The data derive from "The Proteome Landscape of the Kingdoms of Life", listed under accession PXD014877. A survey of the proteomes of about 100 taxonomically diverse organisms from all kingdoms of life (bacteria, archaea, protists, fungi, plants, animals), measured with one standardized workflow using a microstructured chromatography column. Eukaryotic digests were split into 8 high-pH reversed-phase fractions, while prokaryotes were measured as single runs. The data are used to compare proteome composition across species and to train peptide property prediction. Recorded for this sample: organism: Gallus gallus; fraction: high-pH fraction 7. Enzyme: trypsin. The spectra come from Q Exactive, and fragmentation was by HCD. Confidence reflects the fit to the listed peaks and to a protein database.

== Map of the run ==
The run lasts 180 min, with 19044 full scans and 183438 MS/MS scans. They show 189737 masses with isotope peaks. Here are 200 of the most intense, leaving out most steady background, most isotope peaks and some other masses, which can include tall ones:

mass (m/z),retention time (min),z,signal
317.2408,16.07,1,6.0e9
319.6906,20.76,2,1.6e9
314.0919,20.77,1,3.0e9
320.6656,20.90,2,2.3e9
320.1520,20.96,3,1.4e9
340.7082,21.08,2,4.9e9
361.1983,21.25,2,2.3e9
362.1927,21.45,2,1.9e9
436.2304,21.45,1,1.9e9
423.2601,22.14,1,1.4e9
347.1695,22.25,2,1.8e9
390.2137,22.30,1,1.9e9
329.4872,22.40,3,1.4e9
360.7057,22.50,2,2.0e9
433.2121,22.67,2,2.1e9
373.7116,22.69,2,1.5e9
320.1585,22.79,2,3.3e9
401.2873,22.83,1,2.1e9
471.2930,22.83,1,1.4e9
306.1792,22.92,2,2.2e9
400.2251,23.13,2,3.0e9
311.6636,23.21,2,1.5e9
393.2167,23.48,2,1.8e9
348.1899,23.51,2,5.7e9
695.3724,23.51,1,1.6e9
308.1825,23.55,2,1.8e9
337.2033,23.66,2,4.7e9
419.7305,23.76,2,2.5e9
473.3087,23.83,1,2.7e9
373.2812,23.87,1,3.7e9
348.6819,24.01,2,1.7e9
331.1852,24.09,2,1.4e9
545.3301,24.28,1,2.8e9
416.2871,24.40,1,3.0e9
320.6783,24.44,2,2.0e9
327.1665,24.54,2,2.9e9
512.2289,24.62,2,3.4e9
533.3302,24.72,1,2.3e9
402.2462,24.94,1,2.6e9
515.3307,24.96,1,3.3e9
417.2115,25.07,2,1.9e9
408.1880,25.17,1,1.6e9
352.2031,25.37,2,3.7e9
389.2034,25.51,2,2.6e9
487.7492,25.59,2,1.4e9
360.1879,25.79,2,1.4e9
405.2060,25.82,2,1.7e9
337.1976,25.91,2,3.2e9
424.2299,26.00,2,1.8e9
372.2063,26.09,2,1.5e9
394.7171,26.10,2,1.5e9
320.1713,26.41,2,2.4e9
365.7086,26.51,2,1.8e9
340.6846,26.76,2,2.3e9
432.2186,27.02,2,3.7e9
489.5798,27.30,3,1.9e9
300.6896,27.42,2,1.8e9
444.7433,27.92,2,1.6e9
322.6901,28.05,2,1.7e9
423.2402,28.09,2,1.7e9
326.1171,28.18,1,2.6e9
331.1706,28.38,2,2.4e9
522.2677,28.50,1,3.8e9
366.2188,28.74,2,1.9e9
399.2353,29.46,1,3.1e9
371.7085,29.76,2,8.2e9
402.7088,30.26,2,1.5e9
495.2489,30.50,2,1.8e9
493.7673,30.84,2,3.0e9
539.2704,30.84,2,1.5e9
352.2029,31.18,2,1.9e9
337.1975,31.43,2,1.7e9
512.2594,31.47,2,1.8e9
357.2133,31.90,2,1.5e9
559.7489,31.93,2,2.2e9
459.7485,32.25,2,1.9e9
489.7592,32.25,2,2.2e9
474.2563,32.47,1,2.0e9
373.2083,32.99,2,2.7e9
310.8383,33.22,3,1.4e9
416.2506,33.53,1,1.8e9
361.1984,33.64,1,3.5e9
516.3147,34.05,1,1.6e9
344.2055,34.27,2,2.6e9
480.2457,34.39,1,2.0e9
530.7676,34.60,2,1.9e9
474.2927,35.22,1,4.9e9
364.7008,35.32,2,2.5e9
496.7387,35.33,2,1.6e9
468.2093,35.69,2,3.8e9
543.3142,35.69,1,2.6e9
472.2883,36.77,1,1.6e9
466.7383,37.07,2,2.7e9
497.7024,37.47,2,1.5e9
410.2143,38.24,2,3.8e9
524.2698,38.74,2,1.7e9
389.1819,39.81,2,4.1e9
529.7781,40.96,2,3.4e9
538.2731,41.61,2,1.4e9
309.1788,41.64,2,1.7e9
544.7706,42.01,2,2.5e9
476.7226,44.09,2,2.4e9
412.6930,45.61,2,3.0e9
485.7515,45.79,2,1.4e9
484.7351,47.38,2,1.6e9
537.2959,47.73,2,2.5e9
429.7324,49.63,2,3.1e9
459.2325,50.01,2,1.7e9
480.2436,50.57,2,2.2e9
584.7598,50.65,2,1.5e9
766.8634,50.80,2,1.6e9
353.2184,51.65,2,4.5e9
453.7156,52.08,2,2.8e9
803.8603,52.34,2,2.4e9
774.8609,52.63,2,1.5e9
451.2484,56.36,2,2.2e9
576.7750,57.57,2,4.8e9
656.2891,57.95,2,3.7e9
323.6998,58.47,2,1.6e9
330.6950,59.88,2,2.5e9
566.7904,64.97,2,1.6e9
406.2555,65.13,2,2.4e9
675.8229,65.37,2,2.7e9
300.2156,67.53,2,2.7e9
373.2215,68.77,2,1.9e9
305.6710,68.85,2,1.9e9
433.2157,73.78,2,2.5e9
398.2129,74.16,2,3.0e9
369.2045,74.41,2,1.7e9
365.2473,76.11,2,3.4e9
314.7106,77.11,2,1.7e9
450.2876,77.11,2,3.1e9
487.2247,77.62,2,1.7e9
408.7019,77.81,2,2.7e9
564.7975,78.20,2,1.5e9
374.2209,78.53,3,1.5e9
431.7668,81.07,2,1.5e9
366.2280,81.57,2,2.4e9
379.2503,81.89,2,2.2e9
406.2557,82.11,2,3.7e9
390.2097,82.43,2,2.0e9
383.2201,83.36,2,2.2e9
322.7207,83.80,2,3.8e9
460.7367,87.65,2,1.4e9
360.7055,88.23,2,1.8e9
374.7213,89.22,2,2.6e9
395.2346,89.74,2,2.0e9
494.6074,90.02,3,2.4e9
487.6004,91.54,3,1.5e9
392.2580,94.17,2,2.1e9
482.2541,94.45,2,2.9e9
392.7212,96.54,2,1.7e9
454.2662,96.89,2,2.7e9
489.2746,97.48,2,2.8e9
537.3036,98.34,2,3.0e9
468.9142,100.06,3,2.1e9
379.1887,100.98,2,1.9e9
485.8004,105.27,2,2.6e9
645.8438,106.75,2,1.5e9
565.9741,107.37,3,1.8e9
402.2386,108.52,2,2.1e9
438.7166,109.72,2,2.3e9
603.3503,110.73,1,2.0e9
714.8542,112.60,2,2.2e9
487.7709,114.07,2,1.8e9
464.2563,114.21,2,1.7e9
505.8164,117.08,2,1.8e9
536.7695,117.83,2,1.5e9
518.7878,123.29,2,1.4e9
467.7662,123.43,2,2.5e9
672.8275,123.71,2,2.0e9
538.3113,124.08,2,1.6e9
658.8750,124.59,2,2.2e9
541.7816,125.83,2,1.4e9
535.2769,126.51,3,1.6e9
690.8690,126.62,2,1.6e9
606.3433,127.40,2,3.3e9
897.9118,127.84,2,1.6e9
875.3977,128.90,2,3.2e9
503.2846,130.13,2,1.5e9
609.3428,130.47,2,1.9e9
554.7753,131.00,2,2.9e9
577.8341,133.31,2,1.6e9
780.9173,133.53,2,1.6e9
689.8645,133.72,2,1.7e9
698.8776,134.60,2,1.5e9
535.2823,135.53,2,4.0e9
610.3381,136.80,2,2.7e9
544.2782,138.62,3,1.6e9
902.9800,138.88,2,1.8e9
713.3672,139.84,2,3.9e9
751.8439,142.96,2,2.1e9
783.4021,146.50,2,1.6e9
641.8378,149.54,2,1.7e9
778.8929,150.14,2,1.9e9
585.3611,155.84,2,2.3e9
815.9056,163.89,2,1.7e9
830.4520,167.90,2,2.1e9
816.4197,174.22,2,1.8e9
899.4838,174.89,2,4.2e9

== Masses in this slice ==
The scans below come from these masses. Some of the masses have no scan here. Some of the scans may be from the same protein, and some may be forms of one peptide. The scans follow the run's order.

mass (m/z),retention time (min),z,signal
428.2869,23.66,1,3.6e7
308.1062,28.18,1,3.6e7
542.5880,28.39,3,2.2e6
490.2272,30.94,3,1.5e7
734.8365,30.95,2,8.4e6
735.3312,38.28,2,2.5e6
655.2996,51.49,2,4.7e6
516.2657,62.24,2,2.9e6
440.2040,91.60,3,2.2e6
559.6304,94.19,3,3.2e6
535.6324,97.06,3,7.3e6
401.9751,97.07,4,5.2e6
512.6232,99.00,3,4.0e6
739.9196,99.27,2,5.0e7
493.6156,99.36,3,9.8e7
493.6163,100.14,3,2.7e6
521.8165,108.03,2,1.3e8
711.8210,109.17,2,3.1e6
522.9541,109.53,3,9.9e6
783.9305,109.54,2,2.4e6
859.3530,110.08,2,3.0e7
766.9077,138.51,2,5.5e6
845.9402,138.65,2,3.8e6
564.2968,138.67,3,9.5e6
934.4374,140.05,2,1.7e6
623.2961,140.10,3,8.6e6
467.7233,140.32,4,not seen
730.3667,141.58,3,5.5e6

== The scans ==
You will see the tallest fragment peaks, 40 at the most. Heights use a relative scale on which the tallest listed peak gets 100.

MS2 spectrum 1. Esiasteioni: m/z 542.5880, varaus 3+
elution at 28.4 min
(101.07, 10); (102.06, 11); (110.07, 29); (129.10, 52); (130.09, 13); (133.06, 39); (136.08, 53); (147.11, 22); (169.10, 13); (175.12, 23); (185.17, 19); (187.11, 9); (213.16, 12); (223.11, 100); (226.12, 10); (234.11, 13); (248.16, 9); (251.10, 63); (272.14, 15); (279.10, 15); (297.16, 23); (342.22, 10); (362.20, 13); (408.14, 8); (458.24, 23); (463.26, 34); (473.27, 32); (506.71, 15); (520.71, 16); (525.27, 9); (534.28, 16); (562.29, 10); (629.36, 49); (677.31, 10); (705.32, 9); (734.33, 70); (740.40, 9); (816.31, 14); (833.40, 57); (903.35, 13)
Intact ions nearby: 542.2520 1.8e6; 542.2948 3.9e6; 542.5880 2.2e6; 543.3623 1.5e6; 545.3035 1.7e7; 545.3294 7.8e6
Ranked matches:
1. RN[+0.9840]GNEEDSHIPQTK, probability 0.95
Annotated peaks:
101.07,imm. Q
102.06,imm. E
110.07,imm. H
129.10,y(1)-H2O
130.09,y(1)-NH3
147.11,y(1)
248.16,y(2)
272.14,b(2)
473.27,y(4)
520.71,b(9)^2+
816.31,b(7)
903.35,b(8)

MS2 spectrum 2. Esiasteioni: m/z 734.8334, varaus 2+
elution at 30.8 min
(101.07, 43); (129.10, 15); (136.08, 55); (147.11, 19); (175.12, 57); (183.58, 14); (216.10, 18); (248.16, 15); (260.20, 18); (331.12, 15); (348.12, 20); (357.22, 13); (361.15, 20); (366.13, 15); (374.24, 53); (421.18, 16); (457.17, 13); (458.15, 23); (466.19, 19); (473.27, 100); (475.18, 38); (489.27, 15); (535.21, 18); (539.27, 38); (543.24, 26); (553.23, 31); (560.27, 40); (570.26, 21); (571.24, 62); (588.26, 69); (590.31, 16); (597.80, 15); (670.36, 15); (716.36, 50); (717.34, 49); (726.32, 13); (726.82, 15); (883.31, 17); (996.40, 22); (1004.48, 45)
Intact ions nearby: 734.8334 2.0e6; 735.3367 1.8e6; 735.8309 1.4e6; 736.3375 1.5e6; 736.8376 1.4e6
Against scan 1, the neutral mass is about 157.09 Da lighter. The peaks in common include that scan's y(1), y(2) and y(4).
Ranked matches:
1. NGNEEDSHIPQTK, probability 0.90
Annotated peaks:
101.07,imm. Q
129.10,y(1)-H2O
147.11,y(1)
248.16,y(2)
473.27,y(4)
726.32,precursor-NH3^2+
726.82,precursor-NH3^2+ isotope
883.31,b(8)
996.40,b(9)

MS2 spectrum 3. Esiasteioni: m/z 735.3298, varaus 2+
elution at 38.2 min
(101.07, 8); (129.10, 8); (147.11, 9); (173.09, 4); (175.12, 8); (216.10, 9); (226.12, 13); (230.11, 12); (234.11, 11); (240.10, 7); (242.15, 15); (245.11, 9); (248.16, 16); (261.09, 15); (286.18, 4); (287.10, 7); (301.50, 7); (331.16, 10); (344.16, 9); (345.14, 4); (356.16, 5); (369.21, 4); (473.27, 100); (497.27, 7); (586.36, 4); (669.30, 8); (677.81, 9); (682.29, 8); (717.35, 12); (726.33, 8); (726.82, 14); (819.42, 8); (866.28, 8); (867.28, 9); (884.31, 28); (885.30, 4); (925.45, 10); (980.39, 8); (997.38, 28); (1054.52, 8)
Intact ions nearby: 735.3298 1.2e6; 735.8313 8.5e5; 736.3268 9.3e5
Against scan 2, this peptide measures about 0.99 Da heavier. The peaks in common include scan 2's y(1), y(2) and y(4). Moved by the same mass: that scan's b(8) to 884.31, b(9) to 997.38.
Ranked matches:
1. N[+0.9840]GNEEDSHIPQTK, probability 0.95
Annotated peaks:
101.07,imm. Q
129.10,y(1)-H2O
147.11,y(1)
226.12,internal PQ
230.11,internal QT
248.16,y(2)
287.10,b(3)
473.27,y(4)
586.36,y(5)
669.30,y(12)-NH3^2+
677.81,y(12)^2+
726.33,precursor-H2O^2+
726.82,precursor-NH3^2+
867.28,b(8)-NH3
884.31,b(8)
997.38,b(9)
1054.52,y(9)

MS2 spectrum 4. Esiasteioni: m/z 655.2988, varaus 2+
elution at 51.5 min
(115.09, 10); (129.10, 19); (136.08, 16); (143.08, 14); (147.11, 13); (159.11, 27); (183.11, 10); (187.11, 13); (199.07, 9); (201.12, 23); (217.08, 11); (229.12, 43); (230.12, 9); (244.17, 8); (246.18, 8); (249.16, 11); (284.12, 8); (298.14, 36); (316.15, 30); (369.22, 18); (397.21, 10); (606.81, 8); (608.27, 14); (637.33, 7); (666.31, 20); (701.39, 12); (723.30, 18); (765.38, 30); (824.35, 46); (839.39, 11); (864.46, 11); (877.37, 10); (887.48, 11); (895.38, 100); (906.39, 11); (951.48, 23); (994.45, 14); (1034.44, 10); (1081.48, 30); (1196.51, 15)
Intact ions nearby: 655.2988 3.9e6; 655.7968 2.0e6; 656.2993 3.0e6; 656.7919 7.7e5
Ranked matches:
1. LDSVATDNSMEK, probability 0.99
Annotated peaks:
129.10,y(1)-H2O
147.11,y(1)
159.11,internal SV-CO
187.11,internal SV
199.07,internal TD-H2O
201.12,a(2)
217.08,internal TD
229.12,b(2)
298.14,b(3)-H2O
316.15,b(3)
397.21,b(4)-H2O
608.27,y(5)
723.30,y(6)
824.35,y(7)
877.37,y(8)-H2O
895.38,y(8)
994.45,y(9)
1034.44,b(10)
1081.48,y(10)
1196.51,y(11)

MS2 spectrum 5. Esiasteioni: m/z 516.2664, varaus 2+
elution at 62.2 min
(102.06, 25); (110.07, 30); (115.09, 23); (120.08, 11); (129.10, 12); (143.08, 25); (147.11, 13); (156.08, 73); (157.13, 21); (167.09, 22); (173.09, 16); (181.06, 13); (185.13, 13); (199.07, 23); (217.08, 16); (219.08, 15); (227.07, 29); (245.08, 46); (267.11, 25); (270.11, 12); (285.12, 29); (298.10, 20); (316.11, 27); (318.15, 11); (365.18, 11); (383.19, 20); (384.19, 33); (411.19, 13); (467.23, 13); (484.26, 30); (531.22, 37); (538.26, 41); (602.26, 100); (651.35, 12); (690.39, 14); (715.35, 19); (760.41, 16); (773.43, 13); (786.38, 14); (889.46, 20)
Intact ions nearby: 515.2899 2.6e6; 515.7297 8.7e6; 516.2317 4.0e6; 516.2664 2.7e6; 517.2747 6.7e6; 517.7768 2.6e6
Ranked matches:
1. AAEEEEILK, probability 0.65
2. AAELEEELK, probability 0.25
Annotated peaks (first sequence):
102.06,imm. E
115.09,a(2)
129.10,y(1)-H2O
143.08,b(2)
147.11,y(1)
760.41,y(6)
889.46,y(7)

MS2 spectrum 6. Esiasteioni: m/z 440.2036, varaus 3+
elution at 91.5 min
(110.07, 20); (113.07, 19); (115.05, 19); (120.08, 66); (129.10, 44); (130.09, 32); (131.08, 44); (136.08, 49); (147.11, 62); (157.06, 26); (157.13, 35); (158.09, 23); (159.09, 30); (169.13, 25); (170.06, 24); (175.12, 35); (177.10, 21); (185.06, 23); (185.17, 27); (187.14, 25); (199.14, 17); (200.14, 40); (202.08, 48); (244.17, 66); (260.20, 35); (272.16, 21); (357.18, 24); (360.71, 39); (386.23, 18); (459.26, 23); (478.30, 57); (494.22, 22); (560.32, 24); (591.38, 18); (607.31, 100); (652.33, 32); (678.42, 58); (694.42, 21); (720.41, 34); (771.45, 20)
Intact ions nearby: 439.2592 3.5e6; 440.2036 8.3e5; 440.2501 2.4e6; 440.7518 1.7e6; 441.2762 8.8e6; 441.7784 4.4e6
Ranked matches:
1. NGGSSESRPDSPK isolated at M+1, probability 0.30
2. IVC[+57.0215]EDWFHGR, probability 0.15
Annotated peaks (first sequence):
129.10,y(1)-H2O
130.09,y(1)-NH3
147.11,y(1)
244.17,y(2)

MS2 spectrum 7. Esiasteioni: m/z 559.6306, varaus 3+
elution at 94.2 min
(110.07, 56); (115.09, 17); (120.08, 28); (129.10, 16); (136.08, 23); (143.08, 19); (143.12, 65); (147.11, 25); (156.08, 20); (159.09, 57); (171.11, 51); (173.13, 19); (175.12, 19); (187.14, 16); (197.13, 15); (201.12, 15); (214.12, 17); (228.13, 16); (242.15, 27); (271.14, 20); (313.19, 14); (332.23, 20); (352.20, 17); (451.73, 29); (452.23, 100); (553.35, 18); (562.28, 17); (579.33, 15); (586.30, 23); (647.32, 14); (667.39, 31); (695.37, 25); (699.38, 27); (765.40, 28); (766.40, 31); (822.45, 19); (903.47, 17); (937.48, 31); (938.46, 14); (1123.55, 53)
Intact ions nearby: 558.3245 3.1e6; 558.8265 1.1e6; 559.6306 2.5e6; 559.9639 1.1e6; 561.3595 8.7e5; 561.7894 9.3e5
Ranked matches:
1. VAAAAAAITHVDHHHR, probability 0.70
Annotated peaks:
110.07,imm. H
143.12,a(2)
171.11,b(2)
175.12,y(1)
214.12,internal AAA
242.15,b(3)
313.19,b(4)
352.20,internal ITH
586.30,y(4)

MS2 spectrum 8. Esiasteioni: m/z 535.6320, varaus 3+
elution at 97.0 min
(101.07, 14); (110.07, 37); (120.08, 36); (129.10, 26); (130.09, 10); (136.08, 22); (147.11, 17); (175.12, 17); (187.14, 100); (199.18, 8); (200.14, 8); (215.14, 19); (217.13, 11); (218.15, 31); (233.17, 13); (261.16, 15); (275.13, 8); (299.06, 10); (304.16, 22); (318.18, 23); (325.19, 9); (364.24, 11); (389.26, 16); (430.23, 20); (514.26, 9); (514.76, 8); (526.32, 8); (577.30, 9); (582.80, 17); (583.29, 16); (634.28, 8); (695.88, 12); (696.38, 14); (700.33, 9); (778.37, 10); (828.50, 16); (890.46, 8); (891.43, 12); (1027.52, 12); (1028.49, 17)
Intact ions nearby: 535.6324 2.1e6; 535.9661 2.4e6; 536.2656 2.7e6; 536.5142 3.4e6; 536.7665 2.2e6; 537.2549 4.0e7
Ranked matches:
1. TIIIHHEAIFPDAK, probability 0.99
Annotated peaks:
110.07,imm. H
120.08,imm. F
129.10,y(1)-H2O
130.09,y(1)-NH3
147.11,y(1)
187.14,a(2)
200.14,y(2)-H2O
215.14,b(2)
218.15,y(2)
233.17,internal IF-CO
261.16,internal IF
275.13,internal HH
364.24,internal IIH
430.23,y(4)
514.26,y(9)^2+
577.30,y(5)
582.80,y(10)^2+
695.88,y(12)^2+
696.38,y(12)^2+ isotope
890.46,y(8)
1027.52,y(9)

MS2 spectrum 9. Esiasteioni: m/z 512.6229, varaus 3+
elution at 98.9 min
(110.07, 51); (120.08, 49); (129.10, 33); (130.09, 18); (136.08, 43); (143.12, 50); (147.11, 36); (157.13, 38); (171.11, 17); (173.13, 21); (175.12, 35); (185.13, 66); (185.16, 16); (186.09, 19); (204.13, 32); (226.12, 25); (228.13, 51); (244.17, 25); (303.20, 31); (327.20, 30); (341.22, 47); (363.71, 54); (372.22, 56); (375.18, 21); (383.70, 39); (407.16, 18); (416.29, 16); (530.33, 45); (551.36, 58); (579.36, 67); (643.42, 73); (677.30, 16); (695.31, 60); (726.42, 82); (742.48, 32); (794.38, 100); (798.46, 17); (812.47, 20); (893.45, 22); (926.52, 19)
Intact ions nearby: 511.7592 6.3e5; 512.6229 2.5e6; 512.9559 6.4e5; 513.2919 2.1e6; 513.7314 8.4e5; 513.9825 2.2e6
Ranked matches:
1. AVEH[+57.0215]SNVVINLVGK, probability 0.35
2. [+57.0215]-AVEHSNVVINLVGK, probability 0.30
3. AVE[+57.0215]HSNVVINLVGK, probability 0.10
Annotated peaks (first sequence):
110.07,imm. H
129.10,y(1)-H2O
130.09,y(1)-NH3
143.12,a(2)
147.11,y(1)
171.11,b(2)
204.13,y(2)
303.20,y(3)
327.20,internal VIN
341.22,internal INL
416.29,y(4)
530.33,y(5)
643.42,y(6)
677.30,b(6)-H2O
695.31,b(6)
742.48,y(7)
794.38,b(7)
893.45,b(8)

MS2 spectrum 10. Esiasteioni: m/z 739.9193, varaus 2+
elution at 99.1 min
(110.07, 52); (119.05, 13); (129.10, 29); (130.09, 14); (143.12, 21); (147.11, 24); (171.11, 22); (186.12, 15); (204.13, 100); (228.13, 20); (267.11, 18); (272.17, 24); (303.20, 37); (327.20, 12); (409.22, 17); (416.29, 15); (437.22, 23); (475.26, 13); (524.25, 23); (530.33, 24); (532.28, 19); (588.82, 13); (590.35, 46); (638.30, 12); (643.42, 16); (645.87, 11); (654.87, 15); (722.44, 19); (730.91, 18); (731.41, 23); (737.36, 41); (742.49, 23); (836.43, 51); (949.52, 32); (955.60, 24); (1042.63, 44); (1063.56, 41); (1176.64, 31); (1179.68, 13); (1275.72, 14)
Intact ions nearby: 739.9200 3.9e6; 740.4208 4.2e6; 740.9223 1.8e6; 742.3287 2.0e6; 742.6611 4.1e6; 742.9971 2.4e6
Ranked matches:
1. AVEHSNVVINLVGK, probability 0.99
Annotated peaks:
110.07,imm. H
129.10,y(1)-H2O
130.09,y(1)-NH3
143.12,a(2)
147.11,y(1)
171.11,b(2)
186.12,y(2)-H2O
204.13,y(2)
228.13,internal IN
267.11,internal EH
303.20,y(3)
327.20,internal VIN
409.22,a(4)
416.29,y(4)
437.22,b(4)
475.26,b(9)^2+
524.25,b(5)
530.33,y(5)
532.28,b(10)^2+
588.82,b(11)^2+
590.35,y(11)^2+
638.30,b(6)
643.42,y(6)
645.87,y(12)-H2O^2+
654.87,y(12)^2+
730.91,precursor-H2O^2+
731.41,precursor-NH3^2+
737.36,b(7)
742.49,y(7)
836.43,b(8)
949.52,b(9)
955.60,y(9)
1042.63,y(10)
1063.56,b(10)
1176.64,b(11)
1179.68,y(11)
1275.72,b(12)

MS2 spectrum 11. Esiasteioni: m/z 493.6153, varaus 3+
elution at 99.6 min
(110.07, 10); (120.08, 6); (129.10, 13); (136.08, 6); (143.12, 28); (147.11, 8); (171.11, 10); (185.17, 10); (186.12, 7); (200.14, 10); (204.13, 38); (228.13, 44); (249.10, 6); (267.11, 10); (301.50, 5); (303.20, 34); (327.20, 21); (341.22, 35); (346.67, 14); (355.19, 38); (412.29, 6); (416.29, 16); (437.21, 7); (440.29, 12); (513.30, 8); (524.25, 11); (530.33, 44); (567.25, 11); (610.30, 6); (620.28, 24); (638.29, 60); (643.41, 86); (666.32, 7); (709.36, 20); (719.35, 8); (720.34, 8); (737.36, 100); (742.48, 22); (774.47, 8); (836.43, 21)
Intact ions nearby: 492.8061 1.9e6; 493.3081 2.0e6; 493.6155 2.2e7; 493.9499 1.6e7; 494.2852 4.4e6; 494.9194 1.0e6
Same neutral mass as scan 10, at another charge. Recurring here: scan 10's b(8), y(1), y(2), y(3), y(4), y(5), y(6) and y(7).
Ranked matches:
1. AVEHSNVVINLVGK, probability 0.99
Annotated peaks:
110.07,imm. H
129.10,y(1)-H2O
143.12,a(2)
147.11,y(1)
171.11,b(2)
186.12,y(2)-H2O
200.14,internal IN-CO
204.13,y(2)
228.13,internal IN
249.10,internal EH-H2O
267.11,internal EH
303.20,y(3)
327.20,internal VIN
341.22,internal INL
416.29,y(4)
437.21,b(4)
440.29,internal VINL
513.30,y(5)-NH3
524.25,b(5)
530.33,y(5)
610.30,a(6)
620.28,b(6)-H2O
638.29,b(6)
643.41,y(6)
709.36,a(7)
719.35,b(7)-H2O
720.34,b(7)-NH3
737.36,b(7)
742.48,y(7)
836.43,b(8)

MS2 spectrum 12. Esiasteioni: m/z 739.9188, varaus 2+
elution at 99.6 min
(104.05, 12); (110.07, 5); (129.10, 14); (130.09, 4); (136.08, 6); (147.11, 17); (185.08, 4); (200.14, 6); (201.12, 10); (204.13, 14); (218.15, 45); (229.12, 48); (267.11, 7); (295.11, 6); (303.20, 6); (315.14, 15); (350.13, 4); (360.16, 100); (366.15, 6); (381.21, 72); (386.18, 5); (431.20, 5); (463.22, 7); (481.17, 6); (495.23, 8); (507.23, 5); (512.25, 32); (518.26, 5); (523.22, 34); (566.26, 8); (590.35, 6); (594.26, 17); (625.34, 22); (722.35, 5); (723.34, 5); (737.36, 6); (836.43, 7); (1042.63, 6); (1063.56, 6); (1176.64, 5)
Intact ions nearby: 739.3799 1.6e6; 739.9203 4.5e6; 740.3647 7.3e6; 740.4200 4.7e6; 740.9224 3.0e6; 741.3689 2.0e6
Same precursor as scan 10. Recurring here: that scan's b(8), b(10), b(11), y(1), y(2), y(3), y(10) and y(11)^2+.
Ranked matches:
1. AVEHSNVVINLVGK, probability 0.90
Annotated peaks:
110.07,imm. H
129.10,y(1)-H2O
130.09,y(1)-NH3
147.11,y(1)
204.13,y(2)
303.20,y(3)
590.35,y(11)^2+
737.36,b(7)
836.43,b(8)
1042.63,y(10)
1063.56,b(10)
1176.64,b(11)

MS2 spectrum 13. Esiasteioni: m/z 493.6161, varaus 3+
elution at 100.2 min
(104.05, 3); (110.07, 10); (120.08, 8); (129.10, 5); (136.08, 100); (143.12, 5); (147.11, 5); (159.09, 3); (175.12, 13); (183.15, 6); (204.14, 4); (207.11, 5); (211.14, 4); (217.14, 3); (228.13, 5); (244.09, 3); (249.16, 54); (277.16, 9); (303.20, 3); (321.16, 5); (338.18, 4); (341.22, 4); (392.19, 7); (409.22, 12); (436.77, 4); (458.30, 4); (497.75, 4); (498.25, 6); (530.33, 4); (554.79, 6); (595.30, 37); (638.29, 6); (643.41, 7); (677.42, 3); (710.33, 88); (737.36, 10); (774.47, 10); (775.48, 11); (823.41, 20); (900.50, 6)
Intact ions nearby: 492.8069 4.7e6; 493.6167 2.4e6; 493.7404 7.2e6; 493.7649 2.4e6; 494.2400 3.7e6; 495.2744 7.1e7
Same precursor as scan 11. Shared peaks include that scan's b(6), b(7), y(1), y(2), y(3), y(5) and y(6).
Ranked matches:
1. AVEHSNVVINLVGK, probability 0.90
Annotated peaks:
110.07,imm. H
129.10,y(1)-H2O
143.12,a(2)
147.11,y(1)
204.14,y(2)
303.20,y(3)
530.33,y(5)
638.29,b(6)
643.41,y(6)
737.36,b(7)

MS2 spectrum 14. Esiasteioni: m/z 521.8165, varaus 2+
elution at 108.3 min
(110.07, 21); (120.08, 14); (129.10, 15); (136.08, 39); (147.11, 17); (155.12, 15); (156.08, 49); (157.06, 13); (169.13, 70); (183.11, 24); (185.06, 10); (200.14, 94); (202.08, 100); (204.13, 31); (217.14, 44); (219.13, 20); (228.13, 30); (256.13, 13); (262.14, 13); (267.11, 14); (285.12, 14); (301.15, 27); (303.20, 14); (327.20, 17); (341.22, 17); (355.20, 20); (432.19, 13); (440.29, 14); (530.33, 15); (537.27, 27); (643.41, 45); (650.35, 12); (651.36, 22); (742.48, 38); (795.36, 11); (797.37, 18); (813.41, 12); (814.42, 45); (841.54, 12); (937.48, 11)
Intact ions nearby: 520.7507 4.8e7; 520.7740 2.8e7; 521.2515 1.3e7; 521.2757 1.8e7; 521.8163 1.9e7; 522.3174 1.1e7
Relative to scan 12, this peptide measures about 436.20 Da lighter. The peaks in common include scan 12's y(1), y(2) and y(3). Shifted by that mass: scan 12's b(7) to 301.15 (b(3) here).
Ranked matches:
1. SNVVINLVGK, probability 0.99
Annotated peaks:
129.10,y(1)-H2O
147.11,y(1)
185.06,b(2)-NH3
202.08,b(2)
204.13,y(2)
301.15,b(3)
303.20,y(3)
327.20,internal VIN
341.22,internal INL
440.29,internal VINL
530.33,y(5)
643.41,y(6)
742.48,y(7)

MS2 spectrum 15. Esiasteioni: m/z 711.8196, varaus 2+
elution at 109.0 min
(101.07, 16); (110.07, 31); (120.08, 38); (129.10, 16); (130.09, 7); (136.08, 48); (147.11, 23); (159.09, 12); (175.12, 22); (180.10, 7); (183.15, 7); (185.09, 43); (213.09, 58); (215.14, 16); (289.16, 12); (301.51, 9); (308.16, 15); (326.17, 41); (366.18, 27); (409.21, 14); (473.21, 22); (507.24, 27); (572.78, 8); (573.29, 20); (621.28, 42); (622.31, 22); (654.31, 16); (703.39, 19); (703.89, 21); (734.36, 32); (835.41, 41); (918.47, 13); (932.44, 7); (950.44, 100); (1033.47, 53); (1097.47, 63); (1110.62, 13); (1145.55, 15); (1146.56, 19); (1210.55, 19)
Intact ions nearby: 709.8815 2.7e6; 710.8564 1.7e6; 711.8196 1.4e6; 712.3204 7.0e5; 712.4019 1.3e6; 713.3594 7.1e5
Ranked matches:
1. DPLM[+15.9949]DTLNSMNR, probability 0.99
Annotated peaks:
175.12,y(1)
185.09,a(2)
213.09,b(2)
215.14,internal TL
289.16,y(2)
308.16,b(3)-H2O
326.17,b(3)
409.21,b(4)-CH4SO
473.21,b(4)
507.24,y(4)
621.28,y(5)
622.31,y(11)-CH4SO^2+
654.31,y(11)^2+
734.36,y(6)
835.41,y(7)
950.44,y(8)
1033.47,y(9)-CH4SO
1097.47,y(9)
1146.56,y(10)-CH4SO
1210.55,y(10)

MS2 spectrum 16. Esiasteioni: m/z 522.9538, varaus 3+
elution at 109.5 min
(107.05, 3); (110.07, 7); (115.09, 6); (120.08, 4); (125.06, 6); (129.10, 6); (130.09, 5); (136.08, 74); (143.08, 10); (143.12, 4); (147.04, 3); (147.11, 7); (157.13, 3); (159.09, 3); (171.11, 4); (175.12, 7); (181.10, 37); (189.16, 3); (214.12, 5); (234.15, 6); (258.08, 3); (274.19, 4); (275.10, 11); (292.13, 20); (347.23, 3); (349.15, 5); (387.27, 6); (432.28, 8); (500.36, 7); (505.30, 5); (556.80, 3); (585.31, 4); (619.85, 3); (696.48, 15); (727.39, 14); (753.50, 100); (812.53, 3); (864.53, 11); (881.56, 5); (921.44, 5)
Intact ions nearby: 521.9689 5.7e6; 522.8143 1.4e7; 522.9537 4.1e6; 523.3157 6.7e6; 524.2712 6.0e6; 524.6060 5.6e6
Ranked matches:
1. IGNIGHEEISAVLSK, probability 0.90
Annotated peaks:
110.07,imm. H
129.10,y(1)-H2O
130.09,y(1)-NH3
143.12,a(2)
147.11,y(1)
171.11,b(2)
234.15,y(2)
347.23,y(3)
556.80,y(10)^2+
585.31,y(11)^2+
727.39,y(14)^2+

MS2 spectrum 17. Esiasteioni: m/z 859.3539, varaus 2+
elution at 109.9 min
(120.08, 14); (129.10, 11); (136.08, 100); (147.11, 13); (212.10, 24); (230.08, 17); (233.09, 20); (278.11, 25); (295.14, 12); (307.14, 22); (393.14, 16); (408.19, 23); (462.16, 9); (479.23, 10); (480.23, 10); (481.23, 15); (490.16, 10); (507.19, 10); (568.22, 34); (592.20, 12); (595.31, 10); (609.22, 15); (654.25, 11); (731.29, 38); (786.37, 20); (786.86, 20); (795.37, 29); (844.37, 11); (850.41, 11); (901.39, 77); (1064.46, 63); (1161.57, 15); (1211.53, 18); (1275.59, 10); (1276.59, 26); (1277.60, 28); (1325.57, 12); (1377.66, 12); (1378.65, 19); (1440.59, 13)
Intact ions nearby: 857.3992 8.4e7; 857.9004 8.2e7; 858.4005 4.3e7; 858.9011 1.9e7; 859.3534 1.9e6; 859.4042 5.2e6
Ranked matches:
1. YNDNFYGLYC[+57.0215]TC[+57.0215]K, probability 0.99
Annotated peaks:
120.08,imm. F
129.10,y(1)-H2O
136.08,imm. Y
147.11,y(1)
230.08,internal ND
278.11,b(2)
307.14,y(2)
393.14,b(3)
408.19,y(3)
490.16,b(4)-NH3
507.19,b(4)
568.22,y(4)
654.25,b(5)
731.29,y(5)
844.37,y(6)
901.39,y(7)
1064.46,y(8)
1211.53,y(9)
1325.57,y(10)
1440.59,y(11)

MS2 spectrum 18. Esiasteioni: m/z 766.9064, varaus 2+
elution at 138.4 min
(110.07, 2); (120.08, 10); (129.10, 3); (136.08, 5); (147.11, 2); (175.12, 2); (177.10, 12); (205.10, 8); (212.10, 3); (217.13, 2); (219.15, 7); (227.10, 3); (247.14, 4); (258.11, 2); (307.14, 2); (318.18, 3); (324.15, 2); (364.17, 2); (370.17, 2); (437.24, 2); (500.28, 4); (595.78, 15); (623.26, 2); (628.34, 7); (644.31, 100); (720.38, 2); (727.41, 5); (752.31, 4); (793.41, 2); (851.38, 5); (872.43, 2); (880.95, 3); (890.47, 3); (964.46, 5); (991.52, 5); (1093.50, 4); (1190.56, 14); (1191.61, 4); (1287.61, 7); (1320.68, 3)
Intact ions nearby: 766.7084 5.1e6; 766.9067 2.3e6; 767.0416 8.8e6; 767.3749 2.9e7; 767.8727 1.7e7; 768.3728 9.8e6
Ranked matches:
1. EAGVETLIHISHLN, probability 0.45
2. KKGAVVDEASLAGC[+57.0215]K, probability 0.10
Annotated peaks (first sequence):
110.07,imm. H
258.11,b(3)
720.38,y(6)

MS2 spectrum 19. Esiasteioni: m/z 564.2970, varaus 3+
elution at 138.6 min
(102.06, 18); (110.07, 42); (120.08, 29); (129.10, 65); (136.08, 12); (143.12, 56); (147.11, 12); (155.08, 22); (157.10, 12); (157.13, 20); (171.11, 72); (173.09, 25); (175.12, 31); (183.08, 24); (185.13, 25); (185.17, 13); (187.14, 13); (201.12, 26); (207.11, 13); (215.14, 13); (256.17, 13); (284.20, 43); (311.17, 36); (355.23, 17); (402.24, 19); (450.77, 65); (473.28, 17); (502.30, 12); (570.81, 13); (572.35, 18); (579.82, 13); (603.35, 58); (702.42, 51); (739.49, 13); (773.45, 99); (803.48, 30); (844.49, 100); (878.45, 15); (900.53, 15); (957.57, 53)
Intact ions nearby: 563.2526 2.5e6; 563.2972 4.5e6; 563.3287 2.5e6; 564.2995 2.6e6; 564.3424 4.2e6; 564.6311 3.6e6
Ranked matches:
1. EAGVETLIHISHLNAS, probability 0.60
Annotated peaks:
102.06,a(1)
110.07,imm. H
173.09,a(2)
183.08,b(2)-H2O
603.35,y(11)^2+
878.45,y(8)

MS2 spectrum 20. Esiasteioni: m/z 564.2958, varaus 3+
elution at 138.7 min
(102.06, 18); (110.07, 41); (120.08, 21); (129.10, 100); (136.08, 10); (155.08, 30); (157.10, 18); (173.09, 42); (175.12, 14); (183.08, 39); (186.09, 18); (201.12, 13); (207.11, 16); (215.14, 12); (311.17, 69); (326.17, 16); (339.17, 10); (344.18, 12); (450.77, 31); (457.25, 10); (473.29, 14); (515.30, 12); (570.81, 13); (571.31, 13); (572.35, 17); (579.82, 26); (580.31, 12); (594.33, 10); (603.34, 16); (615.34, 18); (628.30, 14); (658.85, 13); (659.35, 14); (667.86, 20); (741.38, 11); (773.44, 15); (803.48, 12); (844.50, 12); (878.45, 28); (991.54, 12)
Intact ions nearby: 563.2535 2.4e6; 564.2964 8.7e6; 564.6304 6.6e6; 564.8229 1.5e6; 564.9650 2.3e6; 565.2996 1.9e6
Ranked matches:
1. EAGVETLIHISHLNAS, probability 0.90
Annotated peaks:
102.06,a(1)
110.07,imm. H
173.09,a(2)
183.08,b(2)-H2O
326.17,internal ETL-H2O
339.17,b(4)-H2O
344.18,internal ETL
594.33,y(11)-H2O^2+
603.34,y(11)^2+
628.30,y(6)
658.85,y(12)-H2O^2+
659.35,y(12)-NH3^2+
667.86,y(12)^2+
741.38,y(7)
878.45,y(8)
991.54,y(9)

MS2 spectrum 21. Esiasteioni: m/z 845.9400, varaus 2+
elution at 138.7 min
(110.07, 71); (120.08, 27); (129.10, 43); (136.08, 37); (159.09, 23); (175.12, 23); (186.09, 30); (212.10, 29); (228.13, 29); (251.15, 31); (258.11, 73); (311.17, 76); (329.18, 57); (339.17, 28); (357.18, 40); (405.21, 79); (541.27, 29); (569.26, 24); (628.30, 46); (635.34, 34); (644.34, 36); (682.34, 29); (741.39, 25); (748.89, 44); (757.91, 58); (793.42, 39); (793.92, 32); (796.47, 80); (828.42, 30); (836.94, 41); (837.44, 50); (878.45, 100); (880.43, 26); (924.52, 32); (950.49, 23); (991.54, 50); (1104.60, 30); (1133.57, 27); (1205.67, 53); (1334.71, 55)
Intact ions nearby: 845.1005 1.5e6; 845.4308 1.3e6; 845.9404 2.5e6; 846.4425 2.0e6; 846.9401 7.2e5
Same neutral mass as scan 20, in a different charge state and at about the same time. Recurring here: scan 20's y(6), y(7), y(8) and y(9).
Ranked matches:
1. EAGVETLIHISHLNAS, probability 0.99
Annotated peaks:
110.07,imm. H
186.09,internal NA
228.13,internal LN
251.15,internal IH
258.11,b(3)
329.18,a(4)
339.17,b(4)-H2O
357.18,b(4)
541.27,y(5)
569.26,b(6)-H2O
628.30,y(6)
635.34,b(12)-H2O^2+
644.34,b(12)^2+
682.34,b(7)-H2O
741.39,y(7)
748.89,b(14)-H2O^2+
757.91,b(14)^2+
793.42,b(15)^2+
836.94,precursor-H2O^2+
837.44,precursor-NH3^2+
878.45,y(8)
950.49,b(9)
991.54,y(9)
1104.60,y(10)
1205.67,y(11)
1334.71,y(12)

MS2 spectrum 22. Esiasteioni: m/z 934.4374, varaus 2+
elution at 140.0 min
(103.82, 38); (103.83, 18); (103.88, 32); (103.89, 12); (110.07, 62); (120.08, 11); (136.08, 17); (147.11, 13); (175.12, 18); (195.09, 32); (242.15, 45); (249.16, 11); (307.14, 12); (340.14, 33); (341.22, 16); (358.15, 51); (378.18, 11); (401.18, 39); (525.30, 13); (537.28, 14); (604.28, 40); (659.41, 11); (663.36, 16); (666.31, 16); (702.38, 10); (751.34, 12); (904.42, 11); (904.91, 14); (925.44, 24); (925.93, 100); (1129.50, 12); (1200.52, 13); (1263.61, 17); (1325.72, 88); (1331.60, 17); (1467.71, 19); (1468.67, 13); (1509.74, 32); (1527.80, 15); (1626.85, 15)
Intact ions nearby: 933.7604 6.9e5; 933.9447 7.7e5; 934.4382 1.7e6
Ranked matches:
1. REDIQHFFEEFQSR, probability 0.90
Annotated peaks:
110.07,imm. H
120.08,imm. F
175.12,y(1)
401.18,b(3)
537.28,y(4)
666.31,y(5)
925.93,precursor-NH3^2+
1331.60,b(10)
1467.71,y(11)
Likely also present: HGYPVIAYDVFPEAC[+57.0215]K [z=2] - y(1) 147.11, b(2) 195.09, y(2) 307.14, b(3) 358.15, y(3) 378.18, y(5) 604.28, y(6) 751.34

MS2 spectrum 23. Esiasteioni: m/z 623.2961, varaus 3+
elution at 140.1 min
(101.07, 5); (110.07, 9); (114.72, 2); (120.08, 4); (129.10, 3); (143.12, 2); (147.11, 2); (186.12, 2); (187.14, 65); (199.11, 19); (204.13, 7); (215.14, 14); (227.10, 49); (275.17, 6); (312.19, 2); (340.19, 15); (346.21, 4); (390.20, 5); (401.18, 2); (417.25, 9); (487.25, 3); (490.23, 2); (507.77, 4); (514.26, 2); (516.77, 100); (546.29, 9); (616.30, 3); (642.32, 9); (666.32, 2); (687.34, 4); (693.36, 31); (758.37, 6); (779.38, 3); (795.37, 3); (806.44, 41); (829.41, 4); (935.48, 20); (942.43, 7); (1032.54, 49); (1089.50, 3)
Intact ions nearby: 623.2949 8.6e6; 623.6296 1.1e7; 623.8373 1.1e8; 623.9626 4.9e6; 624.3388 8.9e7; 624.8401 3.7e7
Ranked matches:
1. REDIQHFFEEFQSR, probability 0.90
Annotated peaks:
101.07,imm. Q
110.07,imm. H
120.08,imm. F
390.20,b(6)^2+
401.18,b(3)
514.26,b(4)
642.32,b(5)
666.32,y(5)
779.38,b(6)
795.37,y(6)
942.43,y(7)
1089.50,y(8)
Likely also present: TLPEIFEAAAGK [z=2] - y(1) 147.11, y(2) 204.13, b(2) 215.14, y(3) 275.17, b(3) 312.19, y(4) 346.21, y(5) 417.25, y(6) 546.29, y(7) 693.36, y(8) 806.44, y(9) 935.48, y(10) 1032.54

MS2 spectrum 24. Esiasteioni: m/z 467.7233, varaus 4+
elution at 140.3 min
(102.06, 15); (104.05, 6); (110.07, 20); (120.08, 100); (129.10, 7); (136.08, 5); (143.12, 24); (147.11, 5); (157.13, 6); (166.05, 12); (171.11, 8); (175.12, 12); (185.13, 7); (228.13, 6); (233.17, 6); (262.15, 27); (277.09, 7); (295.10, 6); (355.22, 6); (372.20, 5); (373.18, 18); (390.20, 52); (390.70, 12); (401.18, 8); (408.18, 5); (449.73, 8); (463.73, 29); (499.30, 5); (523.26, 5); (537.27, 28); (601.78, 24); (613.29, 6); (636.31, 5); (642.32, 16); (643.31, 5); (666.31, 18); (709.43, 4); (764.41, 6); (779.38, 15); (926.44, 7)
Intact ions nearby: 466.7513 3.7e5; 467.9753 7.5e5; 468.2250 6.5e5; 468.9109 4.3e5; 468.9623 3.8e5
Same neutral mass as scan 23, at another charge and at about the same time. Shared peaks include scan 23's b(3), b(5) and b(6).
Ranked matches:
1. REDIQHFFEEFQSR, probability 0.99
Annotated peaks:
102.06,imm. E
110.07,imm. H
120.08,imm. F
175.12,y(1)
262.15,y(2)
372.20,y(3)-H2O
373.18,a(3)
390.20,y(3)
401.18,b(3)
463.73,b(7)^2+
601.78,b(9)^2+
642.32,b(5)
666.31,b(10)^2+
779.38,b(6)
926.44,b(7)

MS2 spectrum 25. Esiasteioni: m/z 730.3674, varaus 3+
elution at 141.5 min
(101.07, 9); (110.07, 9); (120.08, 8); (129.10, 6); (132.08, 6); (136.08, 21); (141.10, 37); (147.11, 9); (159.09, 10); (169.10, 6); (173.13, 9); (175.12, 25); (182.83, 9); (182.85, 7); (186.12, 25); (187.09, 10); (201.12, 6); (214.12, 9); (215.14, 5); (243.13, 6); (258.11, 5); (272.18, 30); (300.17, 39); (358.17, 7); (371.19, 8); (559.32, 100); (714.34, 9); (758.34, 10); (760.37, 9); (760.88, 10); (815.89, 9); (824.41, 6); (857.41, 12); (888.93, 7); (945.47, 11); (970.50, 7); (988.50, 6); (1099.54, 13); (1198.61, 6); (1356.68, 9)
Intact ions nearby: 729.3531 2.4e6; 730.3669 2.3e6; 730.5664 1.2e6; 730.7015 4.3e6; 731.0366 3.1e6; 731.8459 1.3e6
Ranked matches:
1. LWIEQYGTVEIVNHSTGDK, probability 0.90
2. LWLEQYGTVEIVNHSTGDK, probability 0.05
Annotated peaks (first sequence):
101.07,imm. Q
110.07,imm. H
129.10,y(1)-H2O
136.08,imm. Y
147.11,y(1)
159.09,imm. W
272.18,a(2)
300.17,b(2)
371.19,internal IEQ
758.34,y(7)
760.37,y(14)^2+
760.88,y(14)^2+ isotope
815.89,y(15)-NH3^2+
824.41,y(15)^2+
857.41,y(8)
888.93,y(16)^2+
945.47,y(17)^2+
970.50,y(9)
1099.54,y(10)
1198.61,y(11)
1356.68,y(13)

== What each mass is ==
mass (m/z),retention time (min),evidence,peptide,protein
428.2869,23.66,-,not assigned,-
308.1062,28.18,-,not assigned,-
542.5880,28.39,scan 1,RN[+0.9840]GNEEDSHIPQTK,FAM104A
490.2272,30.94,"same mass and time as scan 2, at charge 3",NGNEEDSHIPQTK,FAM104A
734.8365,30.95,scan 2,NGNEEDSHIPQTK,FAM104A
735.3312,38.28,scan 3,N[+0.9840]GNEEDSHIPQTK,FAM104A
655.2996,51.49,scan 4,LDSVATDNSMEK,KNL1
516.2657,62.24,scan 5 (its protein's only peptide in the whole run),AAEEEEILK (uncertain),"EPSTI1, if the peptide is right (rests on one peptide)"
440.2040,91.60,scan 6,NGGSSESRPDSPK isolated at M+1 (only a guess),-
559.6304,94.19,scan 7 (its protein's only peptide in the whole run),VAAAAAAITHVDHHHR (uncertain),"Uncharacterized protein (A0A9R1KUK6), if the peptide is right (rests on one peptide)"
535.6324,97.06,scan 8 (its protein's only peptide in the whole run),TIIIHHEAIFPDAK,SRGAP1 (rests on one peptide)
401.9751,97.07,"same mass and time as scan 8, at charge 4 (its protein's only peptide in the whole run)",TIIIHHEAIFPDAK,SRGAP1 (rests on one peptide)
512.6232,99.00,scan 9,AVEH[+57.0215]SNVVINLVGK (only a guess),"NDUFA9, if the peptide is right"
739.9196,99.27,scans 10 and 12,AVEHSNVVINLVGK,NDUFA9
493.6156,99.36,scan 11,AVEHSNVVINLVGK,NDUFA9
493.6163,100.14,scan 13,AVEHSNVVINLVGK,NDUFA9
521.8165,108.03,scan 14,SNVVINLVGK,NDUFA9
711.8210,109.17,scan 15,DPLM[+15.9949]DTLNSMNR,UBR7
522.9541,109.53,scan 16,IGNIGHEEISAVLSK,KNL1
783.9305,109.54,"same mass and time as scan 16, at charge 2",IGNIGHEEISAVLSK,KNL1
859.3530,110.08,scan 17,YNDNFYGLYC[+57.0215]TC[+57.0215]K,UBR7
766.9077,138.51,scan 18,EAGVETLIHISHLN (only a guess),"NDUFA9, if the peptide is right"
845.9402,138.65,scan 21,EAGVETLIHISHLNAS,NDUFA9
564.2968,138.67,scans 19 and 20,EAGVETLIHISHLNAS,NDUFA9
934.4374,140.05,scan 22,REDIQHFFEEFQSR,UBR7
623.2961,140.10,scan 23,REDIQHFFEEFQSR,UBR7
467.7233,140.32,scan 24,REDIQHFFEEFQSR,UBR7
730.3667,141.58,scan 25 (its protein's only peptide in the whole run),LWIEQYGTVEIVNHSTGDK,osbpl2a (rests on one peptide)

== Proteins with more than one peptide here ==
- Scans 1, 2 and 3: 2 peptides of Family with sequence similarity 104 member A (FAM104A, A0A8V1AKE4). These scans cover residues 20-33 of its 163 residues.
- Scans 4 and 16: 2 peptides of Kinetochore scaffold 1 (KNL1, A0A8V0ZUL4). These scans cover residues 737-748 and 1971-1985 of its 2009 residues.
- Scans 10, 11, 12, 13, 14, 20 and 21: 3 peptides of NADH dehydrogenase [ubiquinone] 1 alpha subcomplex subunit 9, mitochondrial (NDUFA9, A0A8V0ZX57). These scans cover residues 120-133 and 159-174 of its 460 residues. Scans 9, 18 and 19 may belong here too.
- Scans 15, 17, 22, 23 and 24: 3 peptides of Putative E3 ubiquitin-protein ligase UBR7 (UBR7, Q5ZMN4). These scans cover residues 133-145, 348-359 and 392-405 of its 418 residues.